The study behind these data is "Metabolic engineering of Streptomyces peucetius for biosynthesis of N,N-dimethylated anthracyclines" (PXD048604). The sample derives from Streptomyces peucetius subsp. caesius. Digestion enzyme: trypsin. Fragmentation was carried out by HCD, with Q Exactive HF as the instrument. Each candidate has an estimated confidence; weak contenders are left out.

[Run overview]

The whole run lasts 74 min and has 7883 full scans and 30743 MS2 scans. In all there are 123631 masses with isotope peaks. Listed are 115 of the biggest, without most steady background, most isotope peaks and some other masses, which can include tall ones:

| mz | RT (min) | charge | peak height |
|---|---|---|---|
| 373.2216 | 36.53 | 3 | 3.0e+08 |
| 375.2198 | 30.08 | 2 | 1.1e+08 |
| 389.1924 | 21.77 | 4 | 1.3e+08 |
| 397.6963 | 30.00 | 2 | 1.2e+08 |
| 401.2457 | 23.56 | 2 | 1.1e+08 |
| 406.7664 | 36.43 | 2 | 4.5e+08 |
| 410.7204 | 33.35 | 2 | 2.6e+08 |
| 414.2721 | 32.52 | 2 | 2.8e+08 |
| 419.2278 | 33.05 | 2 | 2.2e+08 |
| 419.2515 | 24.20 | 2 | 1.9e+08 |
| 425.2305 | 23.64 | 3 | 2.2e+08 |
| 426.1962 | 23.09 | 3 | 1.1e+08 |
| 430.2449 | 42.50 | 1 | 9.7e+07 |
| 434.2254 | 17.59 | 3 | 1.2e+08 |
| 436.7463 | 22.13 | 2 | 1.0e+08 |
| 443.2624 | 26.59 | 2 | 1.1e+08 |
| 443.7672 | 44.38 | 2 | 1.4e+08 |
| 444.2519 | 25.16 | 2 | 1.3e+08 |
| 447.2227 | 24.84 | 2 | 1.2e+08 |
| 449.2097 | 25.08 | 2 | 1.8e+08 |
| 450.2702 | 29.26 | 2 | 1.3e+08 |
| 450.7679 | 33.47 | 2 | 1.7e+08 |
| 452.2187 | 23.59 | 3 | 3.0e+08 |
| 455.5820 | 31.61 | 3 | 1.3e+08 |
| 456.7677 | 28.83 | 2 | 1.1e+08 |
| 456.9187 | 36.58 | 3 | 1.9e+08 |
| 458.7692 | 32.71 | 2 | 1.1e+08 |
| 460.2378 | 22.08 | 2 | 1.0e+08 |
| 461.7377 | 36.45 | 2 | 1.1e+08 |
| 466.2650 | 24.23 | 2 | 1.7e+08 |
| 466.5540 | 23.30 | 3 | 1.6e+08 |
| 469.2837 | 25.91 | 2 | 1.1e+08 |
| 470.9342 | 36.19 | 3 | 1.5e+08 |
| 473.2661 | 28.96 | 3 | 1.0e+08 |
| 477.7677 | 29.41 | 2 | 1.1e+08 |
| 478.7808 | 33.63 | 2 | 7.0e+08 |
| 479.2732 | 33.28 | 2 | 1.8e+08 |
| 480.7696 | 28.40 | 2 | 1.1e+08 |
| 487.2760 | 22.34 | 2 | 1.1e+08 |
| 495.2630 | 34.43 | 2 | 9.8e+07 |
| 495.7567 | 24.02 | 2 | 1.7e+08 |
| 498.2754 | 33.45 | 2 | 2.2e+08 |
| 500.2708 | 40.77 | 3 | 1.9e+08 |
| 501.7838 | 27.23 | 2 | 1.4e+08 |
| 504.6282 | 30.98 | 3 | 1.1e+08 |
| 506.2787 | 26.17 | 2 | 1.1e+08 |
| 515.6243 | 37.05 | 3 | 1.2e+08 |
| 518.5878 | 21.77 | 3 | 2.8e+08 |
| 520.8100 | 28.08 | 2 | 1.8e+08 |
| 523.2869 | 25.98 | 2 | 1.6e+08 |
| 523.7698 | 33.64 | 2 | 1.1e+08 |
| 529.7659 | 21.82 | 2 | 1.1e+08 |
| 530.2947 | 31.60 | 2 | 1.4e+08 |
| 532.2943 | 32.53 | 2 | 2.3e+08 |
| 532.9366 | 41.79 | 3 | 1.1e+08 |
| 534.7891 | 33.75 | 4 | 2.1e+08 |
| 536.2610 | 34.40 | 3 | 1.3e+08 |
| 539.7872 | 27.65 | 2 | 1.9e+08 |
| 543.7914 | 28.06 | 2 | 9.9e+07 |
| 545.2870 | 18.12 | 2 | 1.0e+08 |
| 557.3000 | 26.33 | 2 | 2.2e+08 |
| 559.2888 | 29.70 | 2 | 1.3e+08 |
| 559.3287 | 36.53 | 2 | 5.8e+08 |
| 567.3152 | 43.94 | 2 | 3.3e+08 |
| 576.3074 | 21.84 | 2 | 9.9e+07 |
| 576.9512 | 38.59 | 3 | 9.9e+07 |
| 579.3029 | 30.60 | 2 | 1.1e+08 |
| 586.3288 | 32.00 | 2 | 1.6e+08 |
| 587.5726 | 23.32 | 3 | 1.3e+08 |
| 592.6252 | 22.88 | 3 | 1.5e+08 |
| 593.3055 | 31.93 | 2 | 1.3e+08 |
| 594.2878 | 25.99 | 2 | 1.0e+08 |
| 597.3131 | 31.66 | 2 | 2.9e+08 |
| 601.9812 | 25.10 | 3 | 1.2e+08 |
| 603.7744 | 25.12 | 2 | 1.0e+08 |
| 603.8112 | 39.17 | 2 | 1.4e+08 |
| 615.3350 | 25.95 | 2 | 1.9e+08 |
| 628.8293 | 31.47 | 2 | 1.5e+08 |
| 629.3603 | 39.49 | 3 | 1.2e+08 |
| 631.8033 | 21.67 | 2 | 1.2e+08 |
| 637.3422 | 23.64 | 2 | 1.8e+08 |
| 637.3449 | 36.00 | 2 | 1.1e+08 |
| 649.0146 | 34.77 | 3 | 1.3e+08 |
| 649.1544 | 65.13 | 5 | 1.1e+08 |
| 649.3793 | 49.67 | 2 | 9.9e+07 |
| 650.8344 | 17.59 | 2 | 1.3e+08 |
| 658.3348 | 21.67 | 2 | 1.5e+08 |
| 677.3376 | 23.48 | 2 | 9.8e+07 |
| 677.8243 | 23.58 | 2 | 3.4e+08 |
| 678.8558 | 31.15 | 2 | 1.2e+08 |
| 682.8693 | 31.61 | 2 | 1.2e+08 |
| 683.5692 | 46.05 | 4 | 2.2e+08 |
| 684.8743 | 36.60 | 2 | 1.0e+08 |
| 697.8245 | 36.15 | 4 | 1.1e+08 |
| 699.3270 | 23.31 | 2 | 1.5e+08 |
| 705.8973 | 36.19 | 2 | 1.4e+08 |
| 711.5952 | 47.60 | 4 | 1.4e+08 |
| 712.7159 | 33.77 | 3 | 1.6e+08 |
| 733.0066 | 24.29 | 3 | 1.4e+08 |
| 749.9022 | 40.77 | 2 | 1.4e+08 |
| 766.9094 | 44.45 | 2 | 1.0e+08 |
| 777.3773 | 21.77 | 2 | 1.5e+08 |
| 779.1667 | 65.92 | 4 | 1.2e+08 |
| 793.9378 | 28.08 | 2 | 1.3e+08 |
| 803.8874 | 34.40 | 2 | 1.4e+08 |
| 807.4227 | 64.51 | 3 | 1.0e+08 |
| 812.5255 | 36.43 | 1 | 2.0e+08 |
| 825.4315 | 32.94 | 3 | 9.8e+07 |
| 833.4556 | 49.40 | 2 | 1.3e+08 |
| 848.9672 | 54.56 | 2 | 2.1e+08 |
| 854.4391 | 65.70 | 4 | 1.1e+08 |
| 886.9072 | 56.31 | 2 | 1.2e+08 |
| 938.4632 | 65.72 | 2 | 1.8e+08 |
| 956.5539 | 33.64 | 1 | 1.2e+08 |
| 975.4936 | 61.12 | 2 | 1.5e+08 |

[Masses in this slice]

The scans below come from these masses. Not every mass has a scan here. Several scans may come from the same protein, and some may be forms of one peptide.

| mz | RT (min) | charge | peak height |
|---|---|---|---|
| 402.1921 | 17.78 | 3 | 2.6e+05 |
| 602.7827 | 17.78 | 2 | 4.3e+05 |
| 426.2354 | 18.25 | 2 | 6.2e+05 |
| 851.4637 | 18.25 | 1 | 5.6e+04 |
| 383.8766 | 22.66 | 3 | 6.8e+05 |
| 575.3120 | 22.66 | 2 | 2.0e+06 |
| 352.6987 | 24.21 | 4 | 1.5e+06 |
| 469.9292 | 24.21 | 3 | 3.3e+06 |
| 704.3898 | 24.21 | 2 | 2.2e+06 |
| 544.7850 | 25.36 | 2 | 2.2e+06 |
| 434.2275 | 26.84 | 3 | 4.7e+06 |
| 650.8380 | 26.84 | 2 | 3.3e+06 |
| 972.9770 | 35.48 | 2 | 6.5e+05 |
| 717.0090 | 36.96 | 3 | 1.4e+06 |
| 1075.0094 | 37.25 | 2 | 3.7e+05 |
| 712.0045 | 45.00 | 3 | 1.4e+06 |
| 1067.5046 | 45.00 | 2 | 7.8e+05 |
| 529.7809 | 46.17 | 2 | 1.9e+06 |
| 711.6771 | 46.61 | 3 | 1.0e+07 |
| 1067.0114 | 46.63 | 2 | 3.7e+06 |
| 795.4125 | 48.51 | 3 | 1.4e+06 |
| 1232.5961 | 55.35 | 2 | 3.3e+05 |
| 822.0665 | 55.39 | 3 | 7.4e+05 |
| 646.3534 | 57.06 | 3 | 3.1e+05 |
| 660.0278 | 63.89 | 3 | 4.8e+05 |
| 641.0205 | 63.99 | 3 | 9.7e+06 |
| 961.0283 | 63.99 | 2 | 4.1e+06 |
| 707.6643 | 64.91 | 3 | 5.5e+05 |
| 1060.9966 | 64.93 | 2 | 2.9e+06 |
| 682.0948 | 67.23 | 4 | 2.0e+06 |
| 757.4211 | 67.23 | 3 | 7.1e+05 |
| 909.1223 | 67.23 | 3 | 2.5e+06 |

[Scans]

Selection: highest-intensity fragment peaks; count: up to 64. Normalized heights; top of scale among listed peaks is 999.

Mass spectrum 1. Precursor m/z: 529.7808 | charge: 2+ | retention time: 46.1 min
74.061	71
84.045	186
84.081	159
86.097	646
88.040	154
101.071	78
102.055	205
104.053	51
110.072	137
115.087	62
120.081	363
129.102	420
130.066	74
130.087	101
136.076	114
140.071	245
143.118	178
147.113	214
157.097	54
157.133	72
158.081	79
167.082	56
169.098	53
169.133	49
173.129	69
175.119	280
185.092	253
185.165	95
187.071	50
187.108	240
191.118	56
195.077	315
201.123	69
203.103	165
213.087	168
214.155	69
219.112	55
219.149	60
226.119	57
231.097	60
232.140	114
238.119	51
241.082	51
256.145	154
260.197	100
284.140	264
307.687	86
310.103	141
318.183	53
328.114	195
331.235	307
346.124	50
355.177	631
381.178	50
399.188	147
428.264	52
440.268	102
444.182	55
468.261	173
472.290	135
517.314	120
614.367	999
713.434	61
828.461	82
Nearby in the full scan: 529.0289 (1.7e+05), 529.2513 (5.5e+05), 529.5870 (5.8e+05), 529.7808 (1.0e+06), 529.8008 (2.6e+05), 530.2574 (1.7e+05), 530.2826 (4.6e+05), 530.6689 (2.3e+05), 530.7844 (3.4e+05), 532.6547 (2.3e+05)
Explained peaks:
ion	m/z
y1 +K	147.113
y2 +L	260.197
y3 +A	331.235
y4 +W	517.314
y5 +P	614.367
y5++	307.687
y6 +V	713.434
y7 +D	828.461
b2 +ET	231.097
b3 +D	346.124
y1-H2O	129.102
y1-NH3	130.087
b2-H2O	213.087
b3-H2O	328.114
a1	102.055
a2	203.103
internal PWA	355.177
internal PWAL	468.261
imm(T)	74.061
imm(E-H2O)	84.045
imm(K-NH3)	84.081
imm(L/I)	86.097
imm(D)	88.040
ID: ETDVPWALK
Assignment confidence: very high
Protein: Phosphatidylglycerol--prolipoprotein diacylglyceryl transferase (lgt, A0ABY6I3L8)

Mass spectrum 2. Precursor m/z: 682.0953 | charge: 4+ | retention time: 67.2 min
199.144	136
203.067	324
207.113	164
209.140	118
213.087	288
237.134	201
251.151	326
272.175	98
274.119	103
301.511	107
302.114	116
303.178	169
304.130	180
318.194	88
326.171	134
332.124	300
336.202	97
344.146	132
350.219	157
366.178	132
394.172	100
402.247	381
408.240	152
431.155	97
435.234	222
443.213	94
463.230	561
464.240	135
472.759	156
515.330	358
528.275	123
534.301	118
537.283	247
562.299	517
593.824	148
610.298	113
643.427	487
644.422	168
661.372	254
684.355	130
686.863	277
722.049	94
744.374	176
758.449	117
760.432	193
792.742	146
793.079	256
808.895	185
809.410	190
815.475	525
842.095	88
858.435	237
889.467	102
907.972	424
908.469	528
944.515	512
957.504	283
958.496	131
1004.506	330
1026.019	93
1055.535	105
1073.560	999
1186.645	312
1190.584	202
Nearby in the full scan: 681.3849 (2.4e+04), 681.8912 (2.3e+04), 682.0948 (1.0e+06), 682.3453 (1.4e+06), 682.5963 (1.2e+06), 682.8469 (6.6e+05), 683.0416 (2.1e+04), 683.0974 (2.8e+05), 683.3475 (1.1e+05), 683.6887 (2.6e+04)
Explained peaks:
ion	m/z
y2 +QR	303.178
y3 +V	402.247
y4 +I	515.330
y5 +K	643.427
y6 +D	758.449
y7 +G	815.475
y7++	408.240
y8 +E	944.515
y8++	472.759
y9 +E	1073.560
y9++	537.283
y10 +I	1186.645
y10++	593.824
y11++ +W	686.863
y12++ +D	744.374
y13++ +E	808.895
y14++ +V	858.435
y15++ +V	907.972
y16++ +V	957.504
y17++ +H	1026.019
y17+++	684.355
y18+++ +L	722.049
y20+++ +PD	792.742
b2 +DS	203.067
y9-H2O	1055.535
y9-H2O++	528.275
b3-H2O	332.124
internal VV	199.144
internal HV-CO	209.140
internal PD	213.087
internal HV	237.134
internal LH	251.151
internal DW-CO	274.119
internal DW	302.114
internal PDL	326.171
internal HVV	336.202
internal VED	344.146
internal LHV	350.219
internal DLH	366.178
internal EDW	431.155
internal VVED	443.213
internal PDLH	463.230
internal PDLHV	562.299
y20+++ iso1	793.079
y15++ iso1	908.469
ID: DSFPDLHVVVEDWIEEGDKIVQR
Assignment confidence: very high

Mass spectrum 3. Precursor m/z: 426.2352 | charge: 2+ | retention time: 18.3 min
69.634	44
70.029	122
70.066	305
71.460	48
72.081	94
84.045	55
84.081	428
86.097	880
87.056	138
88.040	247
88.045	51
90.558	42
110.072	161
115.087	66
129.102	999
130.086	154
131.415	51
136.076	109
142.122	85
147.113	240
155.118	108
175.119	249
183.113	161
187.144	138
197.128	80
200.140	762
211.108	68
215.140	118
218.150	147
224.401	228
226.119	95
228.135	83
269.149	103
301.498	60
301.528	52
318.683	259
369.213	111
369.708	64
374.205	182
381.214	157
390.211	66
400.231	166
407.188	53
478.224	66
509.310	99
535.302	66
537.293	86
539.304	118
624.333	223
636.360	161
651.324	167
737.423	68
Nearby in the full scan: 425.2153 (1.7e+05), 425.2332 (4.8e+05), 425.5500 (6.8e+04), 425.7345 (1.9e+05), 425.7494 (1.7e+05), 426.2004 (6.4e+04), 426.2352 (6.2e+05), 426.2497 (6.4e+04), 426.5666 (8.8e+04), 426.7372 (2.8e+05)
Explained peaks:
ion	m/z
y1 +K	147.113
y2 +A	218.150
y3 +Y	381.214
y4 +K	509.310
y5 +D	624.333
y6 +L	737.423
y6++	369.213
b2 +NL	228.135
y1-H2O	129.102
y1-NH3	130.086
b2-NH3	211.108
a1	87.056
a2	200.140
imm(K-NH3)	84.081
imm(L/I)	86.097
imm(D)	88.040
imm(Y)	136.076
ID: NLDKYAK
Assignment confidence: very high

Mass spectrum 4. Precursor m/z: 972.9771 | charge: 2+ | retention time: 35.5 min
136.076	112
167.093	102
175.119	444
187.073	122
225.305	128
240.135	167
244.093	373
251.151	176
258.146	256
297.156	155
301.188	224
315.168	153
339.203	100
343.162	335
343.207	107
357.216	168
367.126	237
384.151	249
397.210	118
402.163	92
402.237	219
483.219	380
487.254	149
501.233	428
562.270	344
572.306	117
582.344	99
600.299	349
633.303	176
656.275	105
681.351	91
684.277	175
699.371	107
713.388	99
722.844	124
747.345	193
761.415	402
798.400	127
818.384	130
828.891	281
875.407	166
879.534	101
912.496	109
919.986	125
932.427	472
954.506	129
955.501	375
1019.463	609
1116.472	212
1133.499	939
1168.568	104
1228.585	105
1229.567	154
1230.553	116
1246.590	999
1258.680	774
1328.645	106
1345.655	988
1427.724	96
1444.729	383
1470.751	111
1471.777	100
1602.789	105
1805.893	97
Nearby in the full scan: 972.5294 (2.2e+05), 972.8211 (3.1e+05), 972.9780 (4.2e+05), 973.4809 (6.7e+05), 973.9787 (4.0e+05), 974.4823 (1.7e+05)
Explained peaks:
ion	m/z
y3 +GPK	301.188
y4 +T	402.237
y5 +C[+57.0215]	562.270
y6 +A	633.303
y7 +N	747.345
y8 +A	818.384
y9 +G	875.407
y10 +G	932.427
y11 +S	1019.463
y12 +N	1133.499
y13 +L	1246.590
y14 +V	1345.655
y15 +V	1444.729
y17 +SA	1602.789
b3 +GGE	244.093
b4 +V	343.162
b6 +SA	501.233
b7 +V	600.299
b8 +V	699.371
y12-NH3	1116.472
y13-H2O	1228.585
y13-NH3	1229.567
y14-NH3	1328.645
b6-H2O	483.219
b8-H2O	681.351
a4	315.168
a7	572.306
internal GE	187.073
internal VSA-H2O	240.135
internal VSA	258.146
internal VSAV	357.216
ID: GGEVSAVVLNSGGANAC[+57.0215]TGPK
Assignment confidence: very high
Protein: Arginine biosynthesis bifunctional protein ArgJ (argJ, A0ABY6I592)

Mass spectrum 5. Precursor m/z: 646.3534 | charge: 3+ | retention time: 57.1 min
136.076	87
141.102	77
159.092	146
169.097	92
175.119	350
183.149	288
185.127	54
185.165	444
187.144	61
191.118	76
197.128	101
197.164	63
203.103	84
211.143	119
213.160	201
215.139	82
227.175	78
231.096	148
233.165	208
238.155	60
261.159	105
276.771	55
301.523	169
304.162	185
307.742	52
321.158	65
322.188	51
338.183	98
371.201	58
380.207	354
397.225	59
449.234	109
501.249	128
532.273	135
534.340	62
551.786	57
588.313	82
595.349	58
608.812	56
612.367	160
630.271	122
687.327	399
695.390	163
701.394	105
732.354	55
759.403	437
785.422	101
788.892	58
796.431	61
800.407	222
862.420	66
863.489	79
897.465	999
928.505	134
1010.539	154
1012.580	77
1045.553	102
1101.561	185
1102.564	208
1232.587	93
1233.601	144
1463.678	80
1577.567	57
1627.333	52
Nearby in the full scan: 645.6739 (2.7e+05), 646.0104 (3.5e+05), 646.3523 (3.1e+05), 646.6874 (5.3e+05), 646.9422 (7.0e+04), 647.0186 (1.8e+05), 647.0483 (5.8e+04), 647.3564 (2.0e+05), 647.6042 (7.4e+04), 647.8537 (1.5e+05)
Explained peaks:
ion	m/z
y1 +R	175.119
y2 +Y	338.183
y3 +Y	501.249
y4 +W	687.327
y5 +L	800.407
y6 +P	897.465
y6++	449.234
y7 +I	1010.539
b5	612.367
b6 +M[+15.9949]	759.403
b6++	380.207
y2-NH3	321.158
b5-NH3	595.349
b6-H2O++	371.201
internal PA-CO	141.102
internal PA	169.097
internal IP-CO	183.149
internal AI	185.127
internal IP	211.143
internal LL	227.175
internal PLW	397.225
imm(Y)	136.076
imm(W)	159.092
ID: KLLEQM[+15.9949]PAIPLWYYR
Assignment confidence: very high

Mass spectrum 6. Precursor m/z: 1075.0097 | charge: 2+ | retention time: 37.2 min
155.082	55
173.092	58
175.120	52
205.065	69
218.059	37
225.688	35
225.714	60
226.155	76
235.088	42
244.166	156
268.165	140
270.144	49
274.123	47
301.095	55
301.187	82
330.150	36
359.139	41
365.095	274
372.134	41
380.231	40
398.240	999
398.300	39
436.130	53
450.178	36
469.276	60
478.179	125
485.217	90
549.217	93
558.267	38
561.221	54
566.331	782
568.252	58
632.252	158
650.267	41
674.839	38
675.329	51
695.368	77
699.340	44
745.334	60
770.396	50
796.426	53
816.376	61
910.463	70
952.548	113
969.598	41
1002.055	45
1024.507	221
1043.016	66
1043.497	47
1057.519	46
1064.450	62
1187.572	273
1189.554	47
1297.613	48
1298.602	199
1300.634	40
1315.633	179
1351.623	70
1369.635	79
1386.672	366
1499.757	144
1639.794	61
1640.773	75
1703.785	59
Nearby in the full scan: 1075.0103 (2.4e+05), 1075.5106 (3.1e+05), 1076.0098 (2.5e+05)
Explained peaks:
ion	m/z
y2 +PK	244.166
y3 +G	301.187
y4 +P	398.240
y5 +A	469.276
y6 +P	566.331
y7 +E	695.368
y8 +T	796.426
y9 +N	910.463
y10 +N	1024.507
y11 +Y	1187.572
y12 +Q	1315.633
y13 +A	1386.672
y14 +I	1499.757
y16 +GM[+15.9949]	1703.785
b2 +AT	173.092
b6	650.267
y2-H2O	226.155
y4-H2O	380.231
y12-H2O	1297.613
y12-NH3	1298.602
y13-NH3	1369.635
b2-H2O	155.082
b3-H2O	268.165
b5-H2O	485.217
b6-H2O	632.252
b7-H2O	745.334
b8-H2O	816.376
internal GM[+15.9949]	205.065
internal C[+57.0215]G	218.059
internal IC[+57.0215]	274.123
internal C[+57.0215]GM[+15.9949]	365.095
internal IC[+57.0215]GM[+15.9949]	478.179
ID: ATIC[+57.0215]GM[+15.9949]IAQYNNTEPAPGPK
Assignment confidence: very high

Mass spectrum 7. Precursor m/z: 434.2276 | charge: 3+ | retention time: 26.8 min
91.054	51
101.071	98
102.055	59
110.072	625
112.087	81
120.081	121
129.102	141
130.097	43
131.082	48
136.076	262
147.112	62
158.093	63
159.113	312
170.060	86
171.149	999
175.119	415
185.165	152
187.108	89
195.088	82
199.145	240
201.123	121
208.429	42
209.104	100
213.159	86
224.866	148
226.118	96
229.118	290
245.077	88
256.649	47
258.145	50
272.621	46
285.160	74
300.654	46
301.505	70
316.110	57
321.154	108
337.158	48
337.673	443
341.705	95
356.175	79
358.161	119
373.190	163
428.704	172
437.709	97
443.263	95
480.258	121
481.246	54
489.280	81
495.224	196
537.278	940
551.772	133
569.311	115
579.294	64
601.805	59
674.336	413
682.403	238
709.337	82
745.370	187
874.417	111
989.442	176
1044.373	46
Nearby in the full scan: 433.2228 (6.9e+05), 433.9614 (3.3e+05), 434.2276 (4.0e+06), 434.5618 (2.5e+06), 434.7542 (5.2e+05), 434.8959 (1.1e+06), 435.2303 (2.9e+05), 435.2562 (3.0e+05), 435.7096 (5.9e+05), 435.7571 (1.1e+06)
Explained peaks:
ion	m/z
y1 +R	175.119
y4 +AAY	480.258
y5 +G	537.278
y6 +H	674.336
y6++	337.673
y7 +A	745.370
y7++	373.190
y8 +E	874.417
y8++	437.709
y9 +D	989.442
y9++	495.224
y10++ +L	551.772
b2 +VV	199.145
y1-NH3	158.093
y2-NH3	321.154
y8-H2O++	428.704
a2	171.149
internal VL-CO	185.165
internal HG	195.088
internal LD-CO	201.123
internal AH	209.104
internal VL	213.159
internal LD	229.118
internal DE	245.077
internal LDE	358.161
imm(E)	102.055
imm(H)	110.072
imm(R-NH3)	112.087
imm(Y)	136.076
ID: VVLDEAHGAAYR
Assignment confidence: very high

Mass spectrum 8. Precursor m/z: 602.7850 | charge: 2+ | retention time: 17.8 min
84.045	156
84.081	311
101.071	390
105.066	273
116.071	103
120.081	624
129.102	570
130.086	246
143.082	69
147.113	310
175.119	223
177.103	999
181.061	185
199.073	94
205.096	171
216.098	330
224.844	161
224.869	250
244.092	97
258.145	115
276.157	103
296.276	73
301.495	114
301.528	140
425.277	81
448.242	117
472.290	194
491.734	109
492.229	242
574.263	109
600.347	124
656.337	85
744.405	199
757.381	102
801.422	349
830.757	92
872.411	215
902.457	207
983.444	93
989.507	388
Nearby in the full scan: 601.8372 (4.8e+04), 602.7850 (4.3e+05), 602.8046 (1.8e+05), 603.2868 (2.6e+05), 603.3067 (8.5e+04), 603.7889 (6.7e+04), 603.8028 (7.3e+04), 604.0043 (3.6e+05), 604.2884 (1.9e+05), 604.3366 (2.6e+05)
Explained peaks:
ion	m/z
y1 +K	147.113
y2 +E	276.157
y4 +TA	448.242
y6 +HA	656.337
y7 +T	757.381
y8 +D	872.411
y10++ +FQ	574.263
b2 +GF	205.096
y1-H2O	129.102
y1-NH3	130.086
y2-H2O	258.145
y9-NH3	983.444
y9-H2O++	491.734
y9-NH3++	492.229
a2	177.103
internal QD-CO	216.098
internal QD	244.092
imm(E-H2O)	84.045
imm(K-NH3)	84.081
imm(Q)	101.071
imm(F)	120.081
ID: GFQDTHATAEK
Assignment confidence: very high
Protein: Arginine biosynthesis bifunctional protein ArgJ (argJ, A0ABY6I592)

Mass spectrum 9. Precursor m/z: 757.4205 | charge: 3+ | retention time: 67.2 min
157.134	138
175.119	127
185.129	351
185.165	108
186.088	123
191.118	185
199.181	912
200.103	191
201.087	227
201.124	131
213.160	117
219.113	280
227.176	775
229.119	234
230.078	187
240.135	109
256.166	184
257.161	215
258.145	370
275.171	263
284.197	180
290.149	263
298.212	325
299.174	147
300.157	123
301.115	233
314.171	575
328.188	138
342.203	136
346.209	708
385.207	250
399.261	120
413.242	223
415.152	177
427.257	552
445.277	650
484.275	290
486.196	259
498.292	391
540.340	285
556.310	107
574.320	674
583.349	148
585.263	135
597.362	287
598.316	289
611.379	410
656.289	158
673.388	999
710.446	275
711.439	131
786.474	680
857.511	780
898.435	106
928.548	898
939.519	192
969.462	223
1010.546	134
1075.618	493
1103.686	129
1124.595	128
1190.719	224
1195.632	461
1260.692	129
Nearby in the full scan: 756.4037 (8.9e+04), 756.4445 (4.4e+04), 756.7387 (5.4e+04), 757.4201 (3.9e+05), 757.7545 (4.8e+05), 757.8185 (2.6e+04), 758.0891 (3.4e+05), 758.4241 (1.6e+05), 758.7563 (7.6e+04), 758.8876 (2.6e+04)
Explained peaks:
ion	m/z
y2 +QK	275.171
y3 +A	346.209
y4 +V	445.277
y5 +E	574.320
y6 +V	673.388
y7 +L	786.474
y8 +A	857.511
y9 +A	928.548
y10 +F	1075.618
y12 +NA	1260.692
b2 +IL	227.176
b3 +A	298.212
b4 +E	427.257
b5 +L	540.340
b6 +A	611.379
b7 +V	710.446
b9 +ND	939.519
b10 +A	1010.546
b11 +N	1124.595
b12 +A	1195.632
y2-H2O	257.161
y2-NH3	258.145
y5-H2O	556.310
a2	199.181
a4	399.261
internal LA-CO	157.134
internal LA	185.129
internal LV-CO	185.165
internal AN	186.088
internal AF-CO	191.118
internal AQ	200.103
internal AE	201.087
internal VE-CO	201.124
internal LV	213.160
internal AF	219.113
internal VE	229.119
internal ND	230.078
internal AAL	256.166
internal LAV	284.197
internal AFA	290.149
internal VAQ	299.174
internal EVA	300.157
internal NDA	301.115
internal LAE	314.171
internal VEV	328.188
internal LVE	342.203
internal AELA	385.207
internal ELAV	413.242
ID: ILAELAVNDANAFAALVEVAQK
Assignment confidence: very high

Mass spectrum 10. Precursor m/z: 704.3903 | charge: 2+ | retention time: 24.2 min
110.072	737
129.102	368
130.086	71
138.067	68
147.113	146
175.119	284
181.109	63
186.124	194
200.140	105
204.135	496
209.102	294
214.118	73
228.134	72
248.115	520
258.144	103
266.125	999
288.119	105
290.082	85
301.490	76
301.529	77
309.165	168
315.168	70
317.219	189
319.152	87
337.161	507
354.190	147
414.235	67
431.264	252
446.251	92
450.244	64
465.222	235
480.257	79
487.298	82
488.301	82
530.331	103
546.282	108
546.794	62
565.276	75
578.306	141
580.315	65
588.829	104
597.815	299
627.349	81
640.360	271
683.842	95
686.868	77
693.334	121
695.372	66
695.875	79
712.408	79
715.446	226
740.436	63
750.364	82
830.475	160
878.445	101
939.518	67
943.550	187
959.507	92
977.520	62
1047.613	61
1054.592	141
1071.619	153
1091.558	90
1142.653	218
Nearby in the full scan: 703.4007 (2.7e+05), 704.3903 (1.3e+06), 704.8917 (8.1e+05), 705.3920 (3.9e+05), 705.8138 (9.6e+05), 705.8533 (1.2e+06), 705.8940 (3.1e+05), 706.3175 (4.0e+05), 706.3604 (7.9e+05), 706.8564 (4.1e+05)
Explained peaks:
ion	m/z
y1 +K	147.113
y2 +G	204.135
y3 +I	317.219
y4 +N	431.264
y5 +V	530.331
y7 +GK	715.446
y8 +D	830.475
y9 +L	943.550
y10 +Q	1071.619
y11 +A	1142.653
y12++ +H	640.360
b3 +GAH	266.125
b4 +A	337.161
b5 +Q	465.222
b6 +L	578.306
b7 +D	693.334
b9 +GK	878.445
b10 +V	977.520
b11 +N	1091.558
b11++	546.282
y1-H2O	129.102
y1-NH3	130.086
y2-H2O	186.124
y4-NH3	414.235
y10-NH3	1054.592
b3-H2O	248.115
b4-H2O	319.152
b10-H2O	959.507
b10-H2O++	480.257
a4	309.165
parent-NH3++	695.875
internal AH-CO	181.109
internal NI-CO	200.140
internal AH	209.102
internal VN	214.118
internal NI	228.134
internal HAQL	450.244
imm(H)	110.072
ID: GAHAQLDGKVNIGK
Assignment confidence: very high

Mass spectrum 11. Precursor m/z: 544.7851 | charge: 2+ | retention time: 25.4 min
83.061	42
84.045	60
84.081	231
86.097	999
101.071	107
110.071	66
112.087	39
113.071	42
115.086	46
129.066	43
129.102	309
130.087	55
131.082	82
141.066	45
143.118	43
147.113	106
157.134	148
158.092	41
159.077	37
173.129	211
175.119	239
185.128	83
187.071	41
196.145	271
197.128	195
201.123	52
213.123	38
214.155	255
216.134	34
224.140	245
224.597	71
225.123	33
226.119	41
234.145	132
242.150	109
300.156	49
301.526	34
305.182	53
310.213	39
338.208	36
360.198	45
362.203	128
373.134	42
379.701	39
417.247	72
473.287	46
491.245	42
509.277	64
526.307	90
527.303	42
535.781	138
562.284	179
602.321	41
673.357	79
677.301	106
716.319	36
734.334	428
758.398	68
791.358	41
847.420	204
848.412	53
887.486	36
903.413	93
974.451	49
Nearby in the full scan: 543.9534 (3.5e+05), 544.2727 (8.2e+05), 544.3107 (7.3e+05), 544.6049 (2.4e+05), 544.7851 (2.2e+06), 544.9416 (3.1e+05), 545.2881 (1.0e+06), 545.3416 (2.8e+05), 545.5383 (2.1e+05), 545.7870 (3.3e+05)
Explained peaks:
ion	m/z
y1 +K	147.113
y2 +S	234.145
y3 +A	305.182
y4 +G	362.203
y5 +E	491.245
y6 +A	562.284
y7 +D	677.301
y8 +G	734.334
y9 +I	847.420
b2 +QL	242.150
y1-H2O	129.102
y1-NH3	130.087
y2-H2O	216.134
y8-H2O	716.319
b2-H2O	224.140
b2-NH3	225.123
b3-NH3	338.208
b5-H2O	509.277
a1	101.071
a2	214.155
parent-H2O++	535.781
internal GA	129.066
internal AS-CO	131.082
internal AS-H2O	141.066
internal AS	159.077
internal DA	187.071
internal GDAE	373.134
imm(E-H2O)	84.045
imm(K-NH3)	84.081
imm(L/I)	86.097
ID: QLIGDAEGASK
Assignment confidence: very high
Protein: Arginine biosynthesis bifunctional protein ArgJ (argJ, A0ABY6I592)
Likely interfering peptide: IADDAELGAGR, 2+, precursor 544.27. Ions: y1 175.119, b2 185.128, b3 300.156, y4 360.198, y6 602.321, y9 903.413, y10 974.451

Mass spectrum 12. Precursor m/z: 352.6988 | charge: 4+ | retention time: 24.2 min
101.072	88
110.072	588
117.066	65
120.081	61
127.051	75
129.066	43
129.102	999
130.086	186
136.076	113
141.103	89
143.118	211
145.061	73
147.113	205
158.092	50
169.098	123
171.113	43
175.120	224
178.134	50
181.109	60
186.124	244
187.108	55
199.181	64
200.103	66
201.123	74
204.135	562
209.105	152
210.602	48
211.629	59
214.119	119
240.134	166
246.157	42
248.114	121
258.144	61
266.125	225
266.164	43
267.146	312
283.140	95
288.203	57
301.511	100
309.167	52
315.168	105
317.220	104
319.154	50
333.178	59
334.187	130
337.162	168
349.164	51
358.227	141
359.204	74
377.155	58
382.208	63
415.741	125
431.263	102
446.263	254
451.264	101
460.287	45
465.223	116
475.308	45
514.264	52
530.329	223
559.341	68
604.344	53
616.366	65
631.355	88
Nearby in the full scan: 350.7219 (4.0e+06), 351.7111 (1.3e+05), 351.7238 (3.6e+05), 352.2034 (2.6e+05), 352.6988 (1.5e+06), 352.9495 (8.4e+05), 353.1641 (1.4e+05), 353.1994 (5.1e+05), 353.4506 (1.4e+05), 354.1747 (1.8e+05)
The same neutral mass as scan 10, in a different charge state and at about the same time. The peaks in common include scan 10's b3, b4, b5, y1, y2, y3, y4 and y5.
Explained peaks:
ion	m/z
y1 +K	147.113
y2 +G	204.135
y3 +I	317.220
y4 +N	431.263
y5 +V	530.329
y7++ +GK	358.227
y8++ +D	415.741
b2 +GA	129.066
b3 +H	266.125
b4 +A	337.162
b5 +Q	465.223
y1-H2O	129.102
y1-NH3	130.086
y2-H2O	186.124
y2-NH3	187.108
y12-H2O++	631.355
b3-H2O	248.114
b4-H2O	319.154
a2	101.072
a4	309.167
imm(H)	110.072
ID: GAHAQLDGKVNIGK
Assignment confidence: very high

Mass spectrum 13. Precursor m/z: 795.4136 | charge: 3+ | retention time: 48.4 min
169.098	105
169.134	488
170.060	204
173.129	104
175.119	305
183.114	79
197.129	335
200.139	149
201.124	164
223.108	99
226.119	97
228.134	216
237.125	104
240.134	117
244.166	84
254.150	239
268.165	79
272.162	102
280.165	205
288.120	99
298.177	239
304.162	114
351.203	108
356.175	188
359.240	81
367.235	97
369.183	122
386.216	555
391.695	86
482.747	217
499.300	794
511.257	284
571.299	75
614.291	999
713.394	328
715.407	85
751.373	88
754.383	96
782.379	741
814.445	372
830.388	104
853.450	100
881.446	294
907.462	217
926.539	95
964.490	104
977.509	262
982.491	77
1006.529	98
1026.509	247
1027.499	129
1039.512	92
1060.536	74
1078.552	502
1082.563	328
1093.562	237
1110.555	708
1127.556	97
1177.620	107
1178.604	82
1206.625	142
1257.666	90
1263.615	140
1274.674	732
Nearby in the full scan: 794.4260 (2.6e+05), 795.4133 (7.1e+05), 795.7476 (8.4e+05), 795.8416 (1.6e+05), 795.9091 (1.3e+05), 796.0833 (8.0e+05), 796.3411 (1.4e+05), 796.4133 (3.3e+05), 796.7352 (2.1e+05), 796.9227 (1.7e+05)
Explained peaks:
ion	m/z
y1 +R	175.119
y4 +PGG	386.216
y5 +L	499.300
y7 +VD	713.394
y8 +T	814.445
y9 +Y	977.509
y10 +T	1078.552
y11 +V	1177.620
y12 +P	1274.674
b5	614.291
b6++ +P	356.175
b7 +A	782.379
b7++	391.695
b8 +V	881.446
b9 +T	982.491
b10 +G	1039.512
b11 +A	1110.555
y4-NH3	369.183
y10-H2O	1060.536
b9-H2O	964.490
b9-H2O++	482.747
b10-H2O++	511.257
a7	754.383
a8	853.450
a11	1082.563
internal PA	169.098
internal PV-CO	169.134
internal VT-CO	173.129
internal VT-H2O	183.114
internal PV	197.129
internal NL-CO	200.139
internal VT	201.124
internal GAP	226.119
internal NL	228.134
internal AVT-H2O	254.150
internal PAV	268.165
internal AVT	272.162
internal PVT-H2O	280.165
internal PVT	298.177
ID: RDNLDPAVTGAPVTYTVDLPGGR
Assignment confidence: very high

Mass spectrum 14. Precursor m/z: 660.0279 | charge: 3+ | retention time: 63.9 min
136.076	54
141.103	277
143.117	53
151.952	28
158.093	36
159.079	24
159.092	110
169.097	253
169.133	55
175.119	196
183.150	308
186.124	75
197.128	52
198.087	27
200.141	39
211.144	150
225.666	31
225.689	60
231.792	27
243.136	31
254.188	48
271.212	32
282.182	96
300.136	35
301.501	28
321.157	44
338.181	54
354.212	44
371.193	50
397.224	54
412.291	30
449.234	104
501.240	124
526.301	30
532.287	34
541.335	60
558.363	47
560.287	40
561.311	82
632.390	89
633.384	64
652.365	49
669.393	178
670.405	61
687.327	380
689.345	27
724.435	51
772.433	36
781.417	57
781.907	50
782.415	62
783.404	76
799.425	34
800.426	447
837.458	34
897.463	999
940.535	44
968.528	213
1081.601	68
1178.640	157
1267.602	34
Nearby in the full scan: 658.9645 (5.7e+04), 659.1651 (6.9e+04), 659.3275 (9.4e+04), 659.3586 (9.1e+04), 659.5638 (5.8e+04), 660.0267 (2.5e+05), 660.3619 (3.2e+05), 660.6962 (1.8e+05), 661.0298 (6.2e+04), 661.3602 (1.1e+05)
Compared with scan 5, this peptide measures about 41.02 Da heavier. Recurring here: that scan's y1, y2, y3, y4, y6 and y6++. Shifted by that mass: scan 5's b6 to 800.426.
Explained peaks:
ion	m/z
y1 +R	175.119
y2 +Y	338.181
y3 +Y	501.240
y4 +W	687.327
y6 +PL	897.463
y6++	449.234
b1 +[+57.0215]-K	186.124
b3 +LL	412.291
b4 +E	541.335
b5 +Q	669.393
b6 +M	800.426
b8 +PA	968.528
b9 +I	1081.601
b10 +P	1178.640
y1-NH3	158.093
y2-NH3	321.157
b2-NH3	282.182
b2-H2O++	141.103
b5-NH3	652.365
b6-H2O	782.415
b6-NH3	783.404
a2	271.212
a6	772.433
internal PA	169.097
internal IP-CO	183.150
internal IP	211.144
internal LE	243.136
internal MPA	300.136
internal LEQ	371.193
internal PLW	397.224
internal PLWY	560.287
imm(Y)	136.076
imm(W)	159.092
ID: [+57.0215]-KLLEQMPAIPLWYYR
Assignment confidence: low
Alternatives: K[+57.0215]LLEQMPAIPLWYYR (very low)

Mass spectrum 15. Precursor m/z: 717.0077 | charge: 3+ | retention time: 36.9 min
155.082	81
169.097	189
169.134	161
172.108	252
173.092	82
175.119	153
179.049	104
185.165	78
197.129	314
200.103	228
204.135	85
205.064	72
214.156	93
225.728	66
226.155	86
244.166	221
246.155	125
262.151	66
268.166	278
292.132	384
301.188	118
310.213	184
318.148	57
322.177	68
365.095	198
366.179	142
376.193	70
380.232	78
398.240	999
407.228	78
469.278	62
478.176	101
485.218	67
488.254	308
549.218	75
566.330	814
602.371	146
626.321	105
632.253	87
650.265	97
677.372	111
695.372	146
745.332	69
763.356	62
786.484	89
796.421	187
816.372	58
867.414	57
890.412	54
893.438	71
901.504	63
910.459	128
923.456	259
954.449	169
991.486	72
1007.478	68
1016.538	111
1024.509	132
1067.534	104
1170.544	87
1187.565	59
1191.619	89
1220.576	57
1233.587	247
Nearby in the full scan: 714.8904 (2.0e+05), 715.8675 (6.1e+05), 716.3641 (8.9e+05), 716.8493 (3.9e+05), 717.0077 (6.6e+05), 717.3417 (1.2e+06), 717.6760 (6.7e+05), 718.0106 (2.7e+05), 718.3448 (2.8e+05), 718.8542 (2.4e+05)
Same neutral mass as scan 6, at another charge and at about the same time. Recurring here: that scan's y4, y5, y6, y7, y8, y9, y10 and y11.
Explained peaks:
ion	m/z
y2 +PK	244.166
y3 +G	301.188
y4 +P	398.240
y5 +A	469.278
y6 +P	566.330
y7 +E	695.372
y8 +T	796.421
y9 +N	910.459
y10 +N	1024.509
y11 +Y	1187.565
b2 +AT	173.092
b6	650.265
b7 +I	763.356
y2-H2O	226.155
y4-H2O	380.232
y9-NH3	893.438
y10-NH3	1007.478
y11-NH3	1170.544
b2-H2O	155.082
b3-H2O	268.166
b5-H2O	485.218
b6-H2O	632.253
b7-H2O	745.332
b8-H2O	816.372
internal PA	169.097
internal AQ-CO	172.108
internal AQ	200.103
internal GM[+15.9949]	205.064
internal QY	292.132
internal GM[+15.9949]I	318.148
internal C[+57.0215]GM[+15.9949]	365.095
internal IC[+57.0215]GM[+15.9949]	478.176
ID: ATIC[+57.0215]GM[+15.9949]IAQYNNTEPAPGPK
Assignment confidence: very high

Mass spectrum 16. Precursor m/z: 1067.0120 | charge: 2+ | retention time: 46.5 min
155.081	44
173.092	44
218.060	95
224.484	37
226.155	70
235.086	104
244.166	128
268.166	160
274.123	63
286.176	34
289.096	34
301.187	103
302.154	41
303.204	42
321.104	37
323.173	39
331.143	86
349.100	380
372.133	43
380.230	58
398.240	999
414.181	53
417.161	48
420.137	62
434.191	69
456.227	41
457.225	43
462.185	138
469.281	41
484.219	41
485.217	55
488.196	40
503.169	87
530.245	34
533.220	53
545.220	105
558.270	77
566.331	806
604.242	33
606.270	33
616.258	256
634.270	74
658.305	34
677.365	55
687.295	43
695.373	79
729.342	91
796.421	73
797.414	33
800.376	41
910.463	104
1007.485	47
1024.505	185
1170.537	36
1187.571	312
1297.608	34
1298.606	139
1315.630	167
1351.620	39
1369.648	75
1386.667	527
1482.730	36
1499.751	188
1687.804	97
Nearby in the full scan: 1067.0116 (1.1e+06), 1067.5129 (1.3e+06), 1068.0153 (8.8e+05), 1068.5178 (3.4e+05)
Against scan 15, this peptide measures about 15.99 Da lighter. Recurring here: scan 15's y4, y5, y6, y7, y8, y9, y10 and y11. Shifted by that mass: scan 15's b6 to 634.270.
Explained peaks:
ion	m/z
y2 +PK	244.166
y3 +G	301.187
y4 +P	398.240
y5 +A	469.281
y6 +P	566.331
y7 +E	695.373
y8 +T	796.421
y9 +N	910.463
y10 +N	1024.505
y11 +Y	1187.571
y12 +Q	1315.630
y13 +A	1386.667
y14 +I	1499.751
y16 +GM	1687.804
b2 +AT	173.092
b3 +I	286.176
b6 +C[+57.0215]GM	634.270
y2-H2O	226.155
y4-H2O	380.230
y7-H2O	677.365
y10-NH3	1007.485
y11-NH3	1170.537
y12-H2O	1297.608
y12-NH3	1298.606
y13-NH3	1369.648
y14-NH3	1482.730
b2-H2O	155.081
b3-H2O	268.166
b5-H2O	485.217
b6-H2O	616.258
b7-H2O	729.342
b8-H2O	800.376
a6	606.270
internal C[+57.0215]G	218.060
internal IC[+57.0215]	274.123
internal GMI	302.154
internal PAPG	323.173
internal IC[+57.0215]G	331.143
internal C[+57.0215]GM	349.100
internal IC[+57.0215]GM	462.185
ID: ATIC[+57.0215]GMIAQYNNTEPAPGPK
Assignment confidence: very high

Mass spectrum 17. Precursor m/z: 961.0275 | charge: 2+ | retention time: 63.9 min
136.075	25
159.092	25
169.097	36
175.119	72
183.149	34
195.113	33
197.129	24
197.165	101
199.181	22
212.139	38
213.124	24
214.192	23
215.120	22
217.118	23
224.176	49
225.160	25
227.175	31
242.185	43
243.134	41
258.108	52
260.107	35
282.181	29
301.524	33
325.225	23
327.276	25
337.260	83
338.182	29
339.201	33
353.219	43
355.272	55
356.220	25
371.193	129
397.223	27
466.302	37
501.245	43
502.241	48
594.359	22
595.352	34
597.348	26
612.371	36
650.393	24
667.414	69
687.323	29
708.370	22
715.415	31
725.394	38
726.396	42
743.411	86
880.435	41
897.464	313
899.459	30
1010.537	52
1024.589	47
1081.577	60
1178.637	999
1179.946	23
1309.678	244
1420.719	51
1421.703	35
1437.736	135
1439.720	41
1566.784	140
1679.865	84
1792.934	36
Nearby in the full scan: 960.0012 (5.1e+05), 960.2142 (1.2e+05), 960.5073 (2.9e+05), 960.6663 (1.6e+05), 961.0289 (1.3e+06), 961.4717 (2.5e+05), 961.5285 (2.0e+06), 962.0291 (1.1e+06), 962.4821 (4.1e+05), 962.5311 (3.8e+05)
Against scan 5, this peptide measures about 16.00 Da lighter. Recurring here: that scan's b5, y1, y2, y3, y4, y6 and y7. Shifted by that mass: that scan's b6 to 743.411.
Explained peaks:
ion	m/z
y1 +R	175.119
y2 +Y	338.182
y3 +Y	501.245
y4 +W	687.323
y6 +PL	897.464
y7 +I	1010.537
y8 +A	1081.577
y9 +P	1178.637
y10 +M	1309.678
y11 +Q	1437.736
y12 +E	1566.784
y13 +L	1679.865
y14 +L	1792.934
b2 +KL	242.185
b3 +L	355.272
b5 +EQ	612.371
b6 +M	743.411
b9 +PAI	1024.589
y6-NH3	880.435
y11-NH3	1420.719
b2-H2O	224.176
b2-NH3	225.160
b3-H2O	337.260
b4-H2O	466.302
b5-H2O	594.359
b5-NH3	595.352
b6-H2O	725.394
a2	214.192
a3	327.276
a6	715.415
internal PA	169.097
internal LL-CO	199.181
internal LL	227.175
internal LE	243.134
internal EQ	258.108
internal QM	260.107
internal PAI	282.181
internal LLE	356.220
internal LEQ	371.193
internal PLW	397.223
imm(Y)	136.075
imm(W)	159.092
ID: KLLEQMPAIPLWYYR
Assignment confidence: very high

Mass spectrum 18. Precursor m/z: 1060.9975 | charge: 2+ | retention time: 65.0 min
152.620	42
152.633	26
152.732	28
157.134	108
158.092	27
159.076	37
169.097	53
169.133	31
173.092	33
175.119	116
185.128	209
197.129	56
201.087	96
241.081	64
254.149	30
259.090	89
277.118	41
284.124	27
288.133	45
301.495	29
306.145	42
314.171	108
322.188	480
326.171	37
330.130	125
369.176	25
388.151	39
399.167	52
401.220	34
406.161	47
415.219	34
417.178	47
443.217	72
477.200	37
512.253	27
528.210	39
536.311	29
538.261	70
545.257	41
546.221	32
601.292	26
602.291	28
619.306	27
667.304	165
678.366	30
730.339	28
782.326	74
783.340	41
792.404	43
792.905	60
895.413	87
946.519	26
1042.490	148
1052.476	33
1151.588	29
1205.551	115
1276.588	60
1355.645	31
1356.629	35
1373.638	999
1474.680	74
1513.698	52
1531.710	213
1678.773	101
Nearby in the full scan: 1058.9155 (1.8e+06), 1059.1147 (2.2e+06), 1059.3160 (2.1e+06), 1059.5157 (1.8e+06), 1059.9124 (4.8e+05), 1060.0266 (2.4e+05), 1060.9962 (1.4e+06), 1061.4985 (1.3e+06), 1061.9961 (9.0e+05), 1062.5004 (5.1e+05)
Explained peaks:
ion	m/z
y1 +R	175.119
y2 +F	322.188
y4 +TD	538.261
y5 +E	667.304
y6 +D	782.326
y7 +L	895.413
y8 +F	1042.490
y9 +Y	1205.551
y10 +A	1276.588
y11 +P	1373.638
y12 +T	1474.680
y13 +G	1531.710
y14 +F	1678.773
b2 +LA	185.128
b3 +E	314.171
b4 +E	443.217
y1-NH3	158.092
y11-H2O	1355.645
y11-NH3	1356.629
y13-H2O	1513.698
b7-H2O	730.339
a2	157.134
a4	415.219
parent-NH3++	1052.476
internal GT	159.076
internal PA	169.097
internal AE-CO	173.092
internal AE	201.087
internal EF	277.118
internal FGT-H2O	288.133
internal FGT	306.145
internal AEE	330.130
internal EEF-H2O	388.151
internal EEF	406.161
internal AEEF	477.200
ID: LAEEFGTPAYFLDETDFR
Assignment confidence: very high

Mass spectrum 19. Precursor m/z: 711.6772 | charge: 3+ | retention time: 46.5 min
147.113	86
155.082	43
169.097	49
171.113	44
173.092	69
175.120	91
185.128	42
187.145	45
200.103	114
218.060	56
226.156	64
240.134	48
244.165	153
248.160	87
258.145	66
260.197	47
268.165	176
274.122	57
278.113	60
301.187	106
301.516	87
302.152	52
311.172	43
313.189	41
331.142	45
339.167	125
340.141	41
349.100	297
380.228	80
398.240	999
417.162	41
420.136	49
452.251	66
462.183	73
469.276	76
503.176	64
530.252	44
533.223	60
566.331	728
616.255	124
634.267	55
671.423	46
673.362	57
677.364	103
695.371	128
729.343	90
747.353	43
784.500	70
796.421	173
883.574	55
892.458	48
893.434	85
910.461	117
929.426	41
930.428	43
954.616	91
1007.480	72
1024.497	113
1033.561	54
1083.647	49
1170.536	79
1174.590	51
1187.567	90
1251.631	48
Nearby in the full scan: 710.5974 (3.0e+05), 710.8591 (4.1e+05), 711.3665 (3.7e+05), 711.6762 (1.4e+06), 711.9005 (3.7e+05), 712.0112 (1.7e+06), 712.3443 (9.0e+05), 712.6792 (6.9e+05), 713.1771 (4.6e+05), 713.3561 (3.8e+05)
The same neutral mass as scan 16, at another charge and at about the same time. Recurring here: that scan's y4, y5, y6, y7, y8, y9, y10 and y11.
Explained peaks:
ion	m/z
y1 +K	147.113
y2 +P	244.165
y3 +G	301.187
y4 +P	398.240
y5 +A	469.276
y6 +P	566.331
y7 +E	695.371
y8 +T	796.421
y9 +N	910.461
y10 +N	1024.497
y11 +Y	1187.567
b2 +AT	173.092
b6	634.267
b7 +I	747.353
y2-H2O	226.156
y4-H2O	380.228
y5-NH3	452.251
y7-H2O	677.364
y9-H2O	892.458
y9-NH3	893.434
y10-NH3	1007.480
y11-NH3	1170.536
b2-H2O	155.082
b3-H2O	268.165
b6-H2O	616.255
b7-H2O	729.343
b9-NH3	929.426
internal PA	169.097
internal IA	185.128
internal AQ	200.103
internal C[+57.0215]G	218.060
internal IC[+57.0215]	274.122
internal YN	278.113
internal GMI	302.152
internal IAQ	313.189
internal IC[+57.0215]G	331.142
internal C[+57.0215]GM	349.100
internal IC[+57.0215]GM	462.183
b9-NH3 iso1	930.428
ID: ATIC[+57.0215]GMIAQYNNTEPAPGPK
Assignment confidence: very high

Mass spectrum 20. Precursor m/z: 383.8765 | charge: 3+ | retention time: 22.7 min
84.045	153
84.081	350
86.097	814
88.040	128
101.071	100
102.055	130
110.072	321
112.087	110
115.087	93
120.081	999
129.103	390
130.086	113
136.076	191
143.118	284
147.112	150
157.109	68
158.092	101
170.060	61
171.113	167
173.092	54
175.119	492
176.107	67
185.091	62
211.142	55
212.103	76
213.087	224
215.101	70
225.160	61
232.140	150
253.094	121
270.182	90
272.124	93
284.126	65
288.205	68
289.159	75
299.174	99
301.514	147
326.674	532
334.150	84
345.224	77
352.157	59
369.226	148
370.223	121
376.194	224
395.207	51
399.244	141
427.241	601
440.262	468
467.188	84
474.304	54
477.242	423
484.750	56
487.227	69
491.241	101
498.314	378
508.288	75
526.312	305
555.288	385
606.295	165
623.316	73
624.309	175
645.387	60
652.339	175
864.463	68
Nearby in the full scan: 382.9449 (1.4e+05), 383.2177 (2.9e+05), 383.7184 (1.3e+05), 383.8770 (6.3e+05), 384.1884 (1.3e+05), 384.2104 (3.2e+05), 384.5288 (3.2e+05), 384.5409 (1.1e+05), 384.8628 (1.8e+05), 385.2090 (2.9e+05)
Explained peaks:
ion	m/z
y1 +R	175.119
y2 +N	289.159
y3 +S	376.194
y4 +T	477.242
y5 +F	624.309
b4	370.223
b5 +G	427.241
b6 +V	526.312
y1-H2O	157.109
y1-NH3	158.092
y5-H2O	606.295
a5	399.244
a6	498.314
internal AAGV	299.174
imm(R-NH3)	112.087
imm(F)	120.081
ID: RAAAGVFTSNR
Assignment confidence: very high
Protein: Arginine biosynthesis bifunctional protein ArgJ (argJ, A0ABY6I592)

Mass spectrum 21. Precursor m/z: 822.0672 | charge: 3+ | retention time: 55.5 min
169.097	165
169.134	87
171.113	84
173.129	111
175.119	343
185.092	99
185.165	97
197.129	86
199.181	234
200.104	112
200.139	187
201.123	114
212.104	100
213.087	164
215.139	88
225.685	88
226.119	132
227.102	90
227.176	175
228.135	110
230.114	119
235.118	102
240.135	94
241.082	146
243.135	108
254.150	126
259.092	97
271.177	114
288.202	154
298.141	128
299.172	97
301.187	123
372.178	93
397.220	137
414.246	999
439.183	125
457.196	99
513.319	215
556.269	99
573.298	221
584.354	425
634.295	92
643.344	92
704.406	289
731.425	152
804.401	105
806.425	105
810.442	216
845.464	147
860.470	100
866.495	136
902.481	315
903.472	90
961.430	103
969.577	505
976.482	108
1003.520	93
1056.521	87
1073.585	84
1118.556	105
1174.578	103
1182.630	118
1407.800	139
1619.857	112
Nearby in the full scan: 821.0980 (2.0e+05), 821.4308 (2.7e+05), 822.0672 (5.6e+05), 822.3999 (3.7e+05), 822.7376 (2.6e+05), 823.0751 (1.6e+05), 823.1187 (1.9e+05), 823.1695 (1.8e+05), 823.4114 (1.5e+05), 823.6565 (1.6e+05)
Explained peaks:
ion	m/z
y1 +R	175.119
y4 +PAA	414.246
y5 +V	513.319
y6 +A	584.354
y7 +F	731.425
y8 +N	845.464
y9 +G	902.481
y10 +T	1003.520
y13 +GGG	1174.578
b3 +ATG	230.114
b9	961.430
y4-NH3	397.220
b3-H2O	212.104
b10-H2O	1056.521
internal PAA	240.135
ID: ATGTEC[+57.0215]LDILDTGGGTGNFAVPAAR
Assignment confidence: high

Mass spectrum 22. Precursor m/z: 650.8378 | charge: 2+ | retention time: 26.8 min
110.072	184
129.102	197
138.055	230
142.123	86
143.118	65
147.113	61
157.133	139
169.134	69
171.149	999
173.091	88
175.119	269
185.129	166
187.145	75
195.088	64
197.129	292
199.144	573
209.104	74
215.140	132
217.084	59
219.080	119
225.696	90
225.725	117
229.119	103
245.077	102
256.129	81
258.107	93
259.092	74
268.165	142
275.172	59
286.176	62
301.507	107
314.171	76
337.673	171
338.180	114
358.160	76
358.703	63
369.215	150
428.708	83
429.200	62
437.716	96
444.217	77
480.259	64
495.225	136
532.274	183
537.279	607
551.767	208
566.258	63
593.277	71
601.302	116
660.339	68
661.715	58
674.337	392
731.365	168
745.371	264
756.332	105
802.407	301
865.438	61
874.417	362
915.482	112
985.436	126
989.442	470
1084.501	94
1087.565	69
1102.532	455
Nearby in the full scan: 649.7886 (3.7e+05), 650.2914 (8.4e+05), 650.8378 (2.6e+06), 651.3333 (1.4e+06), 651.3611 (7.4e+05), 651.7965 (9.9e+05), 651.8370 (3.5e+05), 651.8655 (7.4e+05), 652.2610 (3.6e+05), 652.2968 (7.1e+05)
Same neutral mass as scan 7, at another charge and at about the same time. Recurring here: that scan's y6, y6++, y7, y8, y8++, y9, y9++ and y10++.
Explained peaks:
ion	m/z
y1 +R	175.119
y2 +Y	338.180
y4 +AA	480.259
y5 +G	537.279
y6 +H	674.337
y6++	337.673
y7 +A	745.371
y8 +E	874.417
y8++	437.716
y9 +D	989.442
y9++	495.225
y10 +L	1102.532
y10++	551.767
y11++ +V	601.302
b2 +VV	199.144
y8-H2O++	428.708
y8-NH3++	429.200
a2	171.149
internal HG	195.088
internal AH	209.104
internal DE-CO	217.084
internal LD	229.119
internal DE	245.077
internal LDE	358.160
imm(H)	110.072
ID: VVLDEAHGAAYR
Assignment confidence: very high

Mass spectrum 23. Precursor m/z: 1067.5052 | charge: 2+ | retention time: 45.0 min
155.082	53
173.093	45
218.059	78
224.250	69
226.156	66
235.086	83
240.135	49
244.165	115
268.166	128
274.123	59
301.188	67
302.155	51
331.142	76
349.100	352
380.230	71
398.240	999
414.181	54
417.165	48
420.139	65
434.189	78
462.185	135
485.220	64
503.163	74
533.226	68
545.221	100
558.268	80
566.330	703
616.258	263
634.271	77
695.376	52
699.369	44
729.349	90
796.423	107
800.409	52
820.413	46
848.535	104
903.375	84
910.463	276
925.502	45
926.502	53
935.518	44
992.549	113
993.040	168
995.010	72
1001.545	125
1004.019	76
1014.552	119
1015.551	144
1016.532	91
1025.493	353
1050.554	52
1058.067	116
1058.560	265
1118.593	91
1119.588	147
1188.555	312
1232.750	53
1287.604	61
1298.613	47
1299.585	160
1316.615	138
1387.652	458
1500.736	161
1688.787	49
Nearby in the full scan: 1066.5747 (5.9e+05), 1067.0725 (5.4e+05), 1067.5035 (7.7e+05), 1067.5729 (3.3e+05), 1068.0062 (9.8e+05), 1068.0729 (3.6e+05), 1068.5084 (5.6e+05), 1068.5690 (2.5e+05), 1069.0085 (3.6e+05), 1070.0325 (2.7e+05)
Relative to scan 19, this peptide measures about 0.99 Da heavier. The peaks in common include that scan's b6, y2, y3, y4, y6, y7, y8 and y9. Moved by the same mass: scan 19's y10 to 1025.493, y11 to 1188.555.
Explained peaks:
ion	m/z
y2 +PK	244.165
y3 +G	301.188
y4 +P	398.240
y6 +PA	566.330
y7 +E	695.376
y8 +T	796.423
y9 +N	910.463
y10 +N[+0.9840]	1025.493
y11 +Y	1188.555
y12 +Q	1316.615
y13 +A	1387.652
y14 +I	1500.736
y16 +GM	1688.787
b2 +AT	173.093
b6	634.271
y2-H2O	226.156
y4-H2O	380.230
y12-H2O	1298.613
y12-NH3	1299.585
b2-H2O	155.082
b3-H2O	268.166
b5-H2O	485.220
b6-H2O	616.258
b7-H2O	729.349
internal C[+57.0215]G	218.059
internal IC[+57.0215]	274.123
internal GMI	302.155
internal IC[+57.0215]G	331.142
internal C[+57.0215]GM	349.100
internal IC[+57.0215]GM	462.185
ID: ATIC[+57.0215]GMIAQYN[+0.9840]NTEPAPGPK
Assignment confidence: very high

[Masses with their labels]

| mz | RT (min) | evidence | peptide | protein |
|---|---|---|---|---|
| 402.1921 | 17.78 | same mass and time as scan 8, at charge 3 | GFQDTHATAEK | argJ |
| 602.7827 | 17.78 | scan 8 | GFQDTHATAEK | argJ |
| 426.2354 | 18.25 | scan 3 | NLDKYAK | - |
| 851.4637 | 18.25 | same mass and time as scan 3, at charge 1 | NLDKYAK | - |
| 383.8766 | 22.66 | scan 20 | RAAAGVFTSNR | argJ |
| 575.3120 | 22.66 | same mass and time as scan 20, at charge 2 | RAAAGVFTSNR | argJ |
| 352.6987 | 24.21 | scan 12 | GAHAQLDGKVNIGK | - |
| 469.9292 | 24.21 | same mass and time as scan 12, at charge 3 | GAHAQLDGKVNIGK | - |
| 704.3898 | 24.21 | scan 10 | GAHAQLDGKVNIGK | - |
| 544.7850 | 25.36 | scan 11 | QLIGDAEGASK | argJ |
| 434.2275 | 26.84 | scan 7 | VVLDEAHGAAYR | - |
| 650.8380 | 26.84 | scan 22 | VVLDEAHGAAYR | - |
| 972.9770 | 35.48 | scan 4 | GGEVSAVVLNSGGANAC[+57.0215]TGPK | argJ |
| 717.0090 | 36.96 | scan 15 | ATIC[+57.0215]GM[+15.9949]IAQYNNTEPAPGPK | - |
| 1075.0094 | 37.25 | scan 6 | ATIC[+57.0215]GM[+15.9949]IAQYNNTEPAPGPK | - |
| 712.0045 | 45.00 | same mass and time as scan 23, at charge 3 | ATIC[+57.0215]GMIAQYN[+0.9840]NTEPAPGPK | - |
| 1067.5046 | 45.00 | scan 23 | ATIC[+57.0215]GMIAQYN[+0.9840]NTEPAPGPK | - |
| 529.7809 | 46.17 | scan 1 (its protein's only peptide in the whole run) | ETDVPWALK | lgt (rests on one peptide) |
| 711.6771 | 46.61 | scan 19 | ATIC[+57.0215]GMIAQYNNTEPAPGPK | - |
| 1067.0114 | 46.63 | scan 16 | ATIC[+57.0215]GMIAQYNNTEPAPGPK | - |
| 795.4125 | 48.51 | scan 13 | RDNLDPAVTGAPVTYTVDLPGGR | - |
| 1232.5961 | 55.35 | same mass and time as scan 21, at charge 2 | ATGTEC[+57.0215]LDILDTGGGTGNFAVPAAR | - |
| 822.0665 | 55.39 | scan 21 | ATGTEC[+57.0215]LDILDTGGGTGNFAVPAAR | - |
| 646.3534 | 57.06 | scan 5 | KLLEQM[+15.9949]PAIPLWYYR | - |
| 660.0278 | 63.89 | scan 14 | [+57.0215]-KLLEQMPAIPLWYYR (site uncertain) | - |
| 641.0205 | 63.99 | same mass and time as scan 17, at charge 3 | KLLEQMPAIPLWYYR | - |
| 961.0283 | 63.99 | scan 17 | KLLEQMPAIPLWYYR | - |
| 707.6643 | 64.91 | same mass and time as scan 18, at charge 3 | LAEEFGTPAYFLDETDFR | - |
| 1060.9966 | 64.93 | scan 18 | LAEEFGTPAYFLDETDFR | - |
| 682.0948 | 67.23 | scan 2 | DSFPDLHVVVEDWIEEGDKIVQR | - |
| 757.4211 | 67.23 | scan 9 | ILAELAVNDANAFAALVEVAQK | - |
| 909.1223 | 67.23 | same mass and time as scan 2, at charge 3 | DSFPDLHVVVEDWIEEGDKIVQR | - |

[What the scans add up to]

- Scans 4, 8, 11 and 20: 4 peptides of Arginine biosynthesis bifunctional protein ArgJ (argJ, A0ABY6I592). These scans cover residues 36-46, 61-92 and 253-263 of its 383 residues.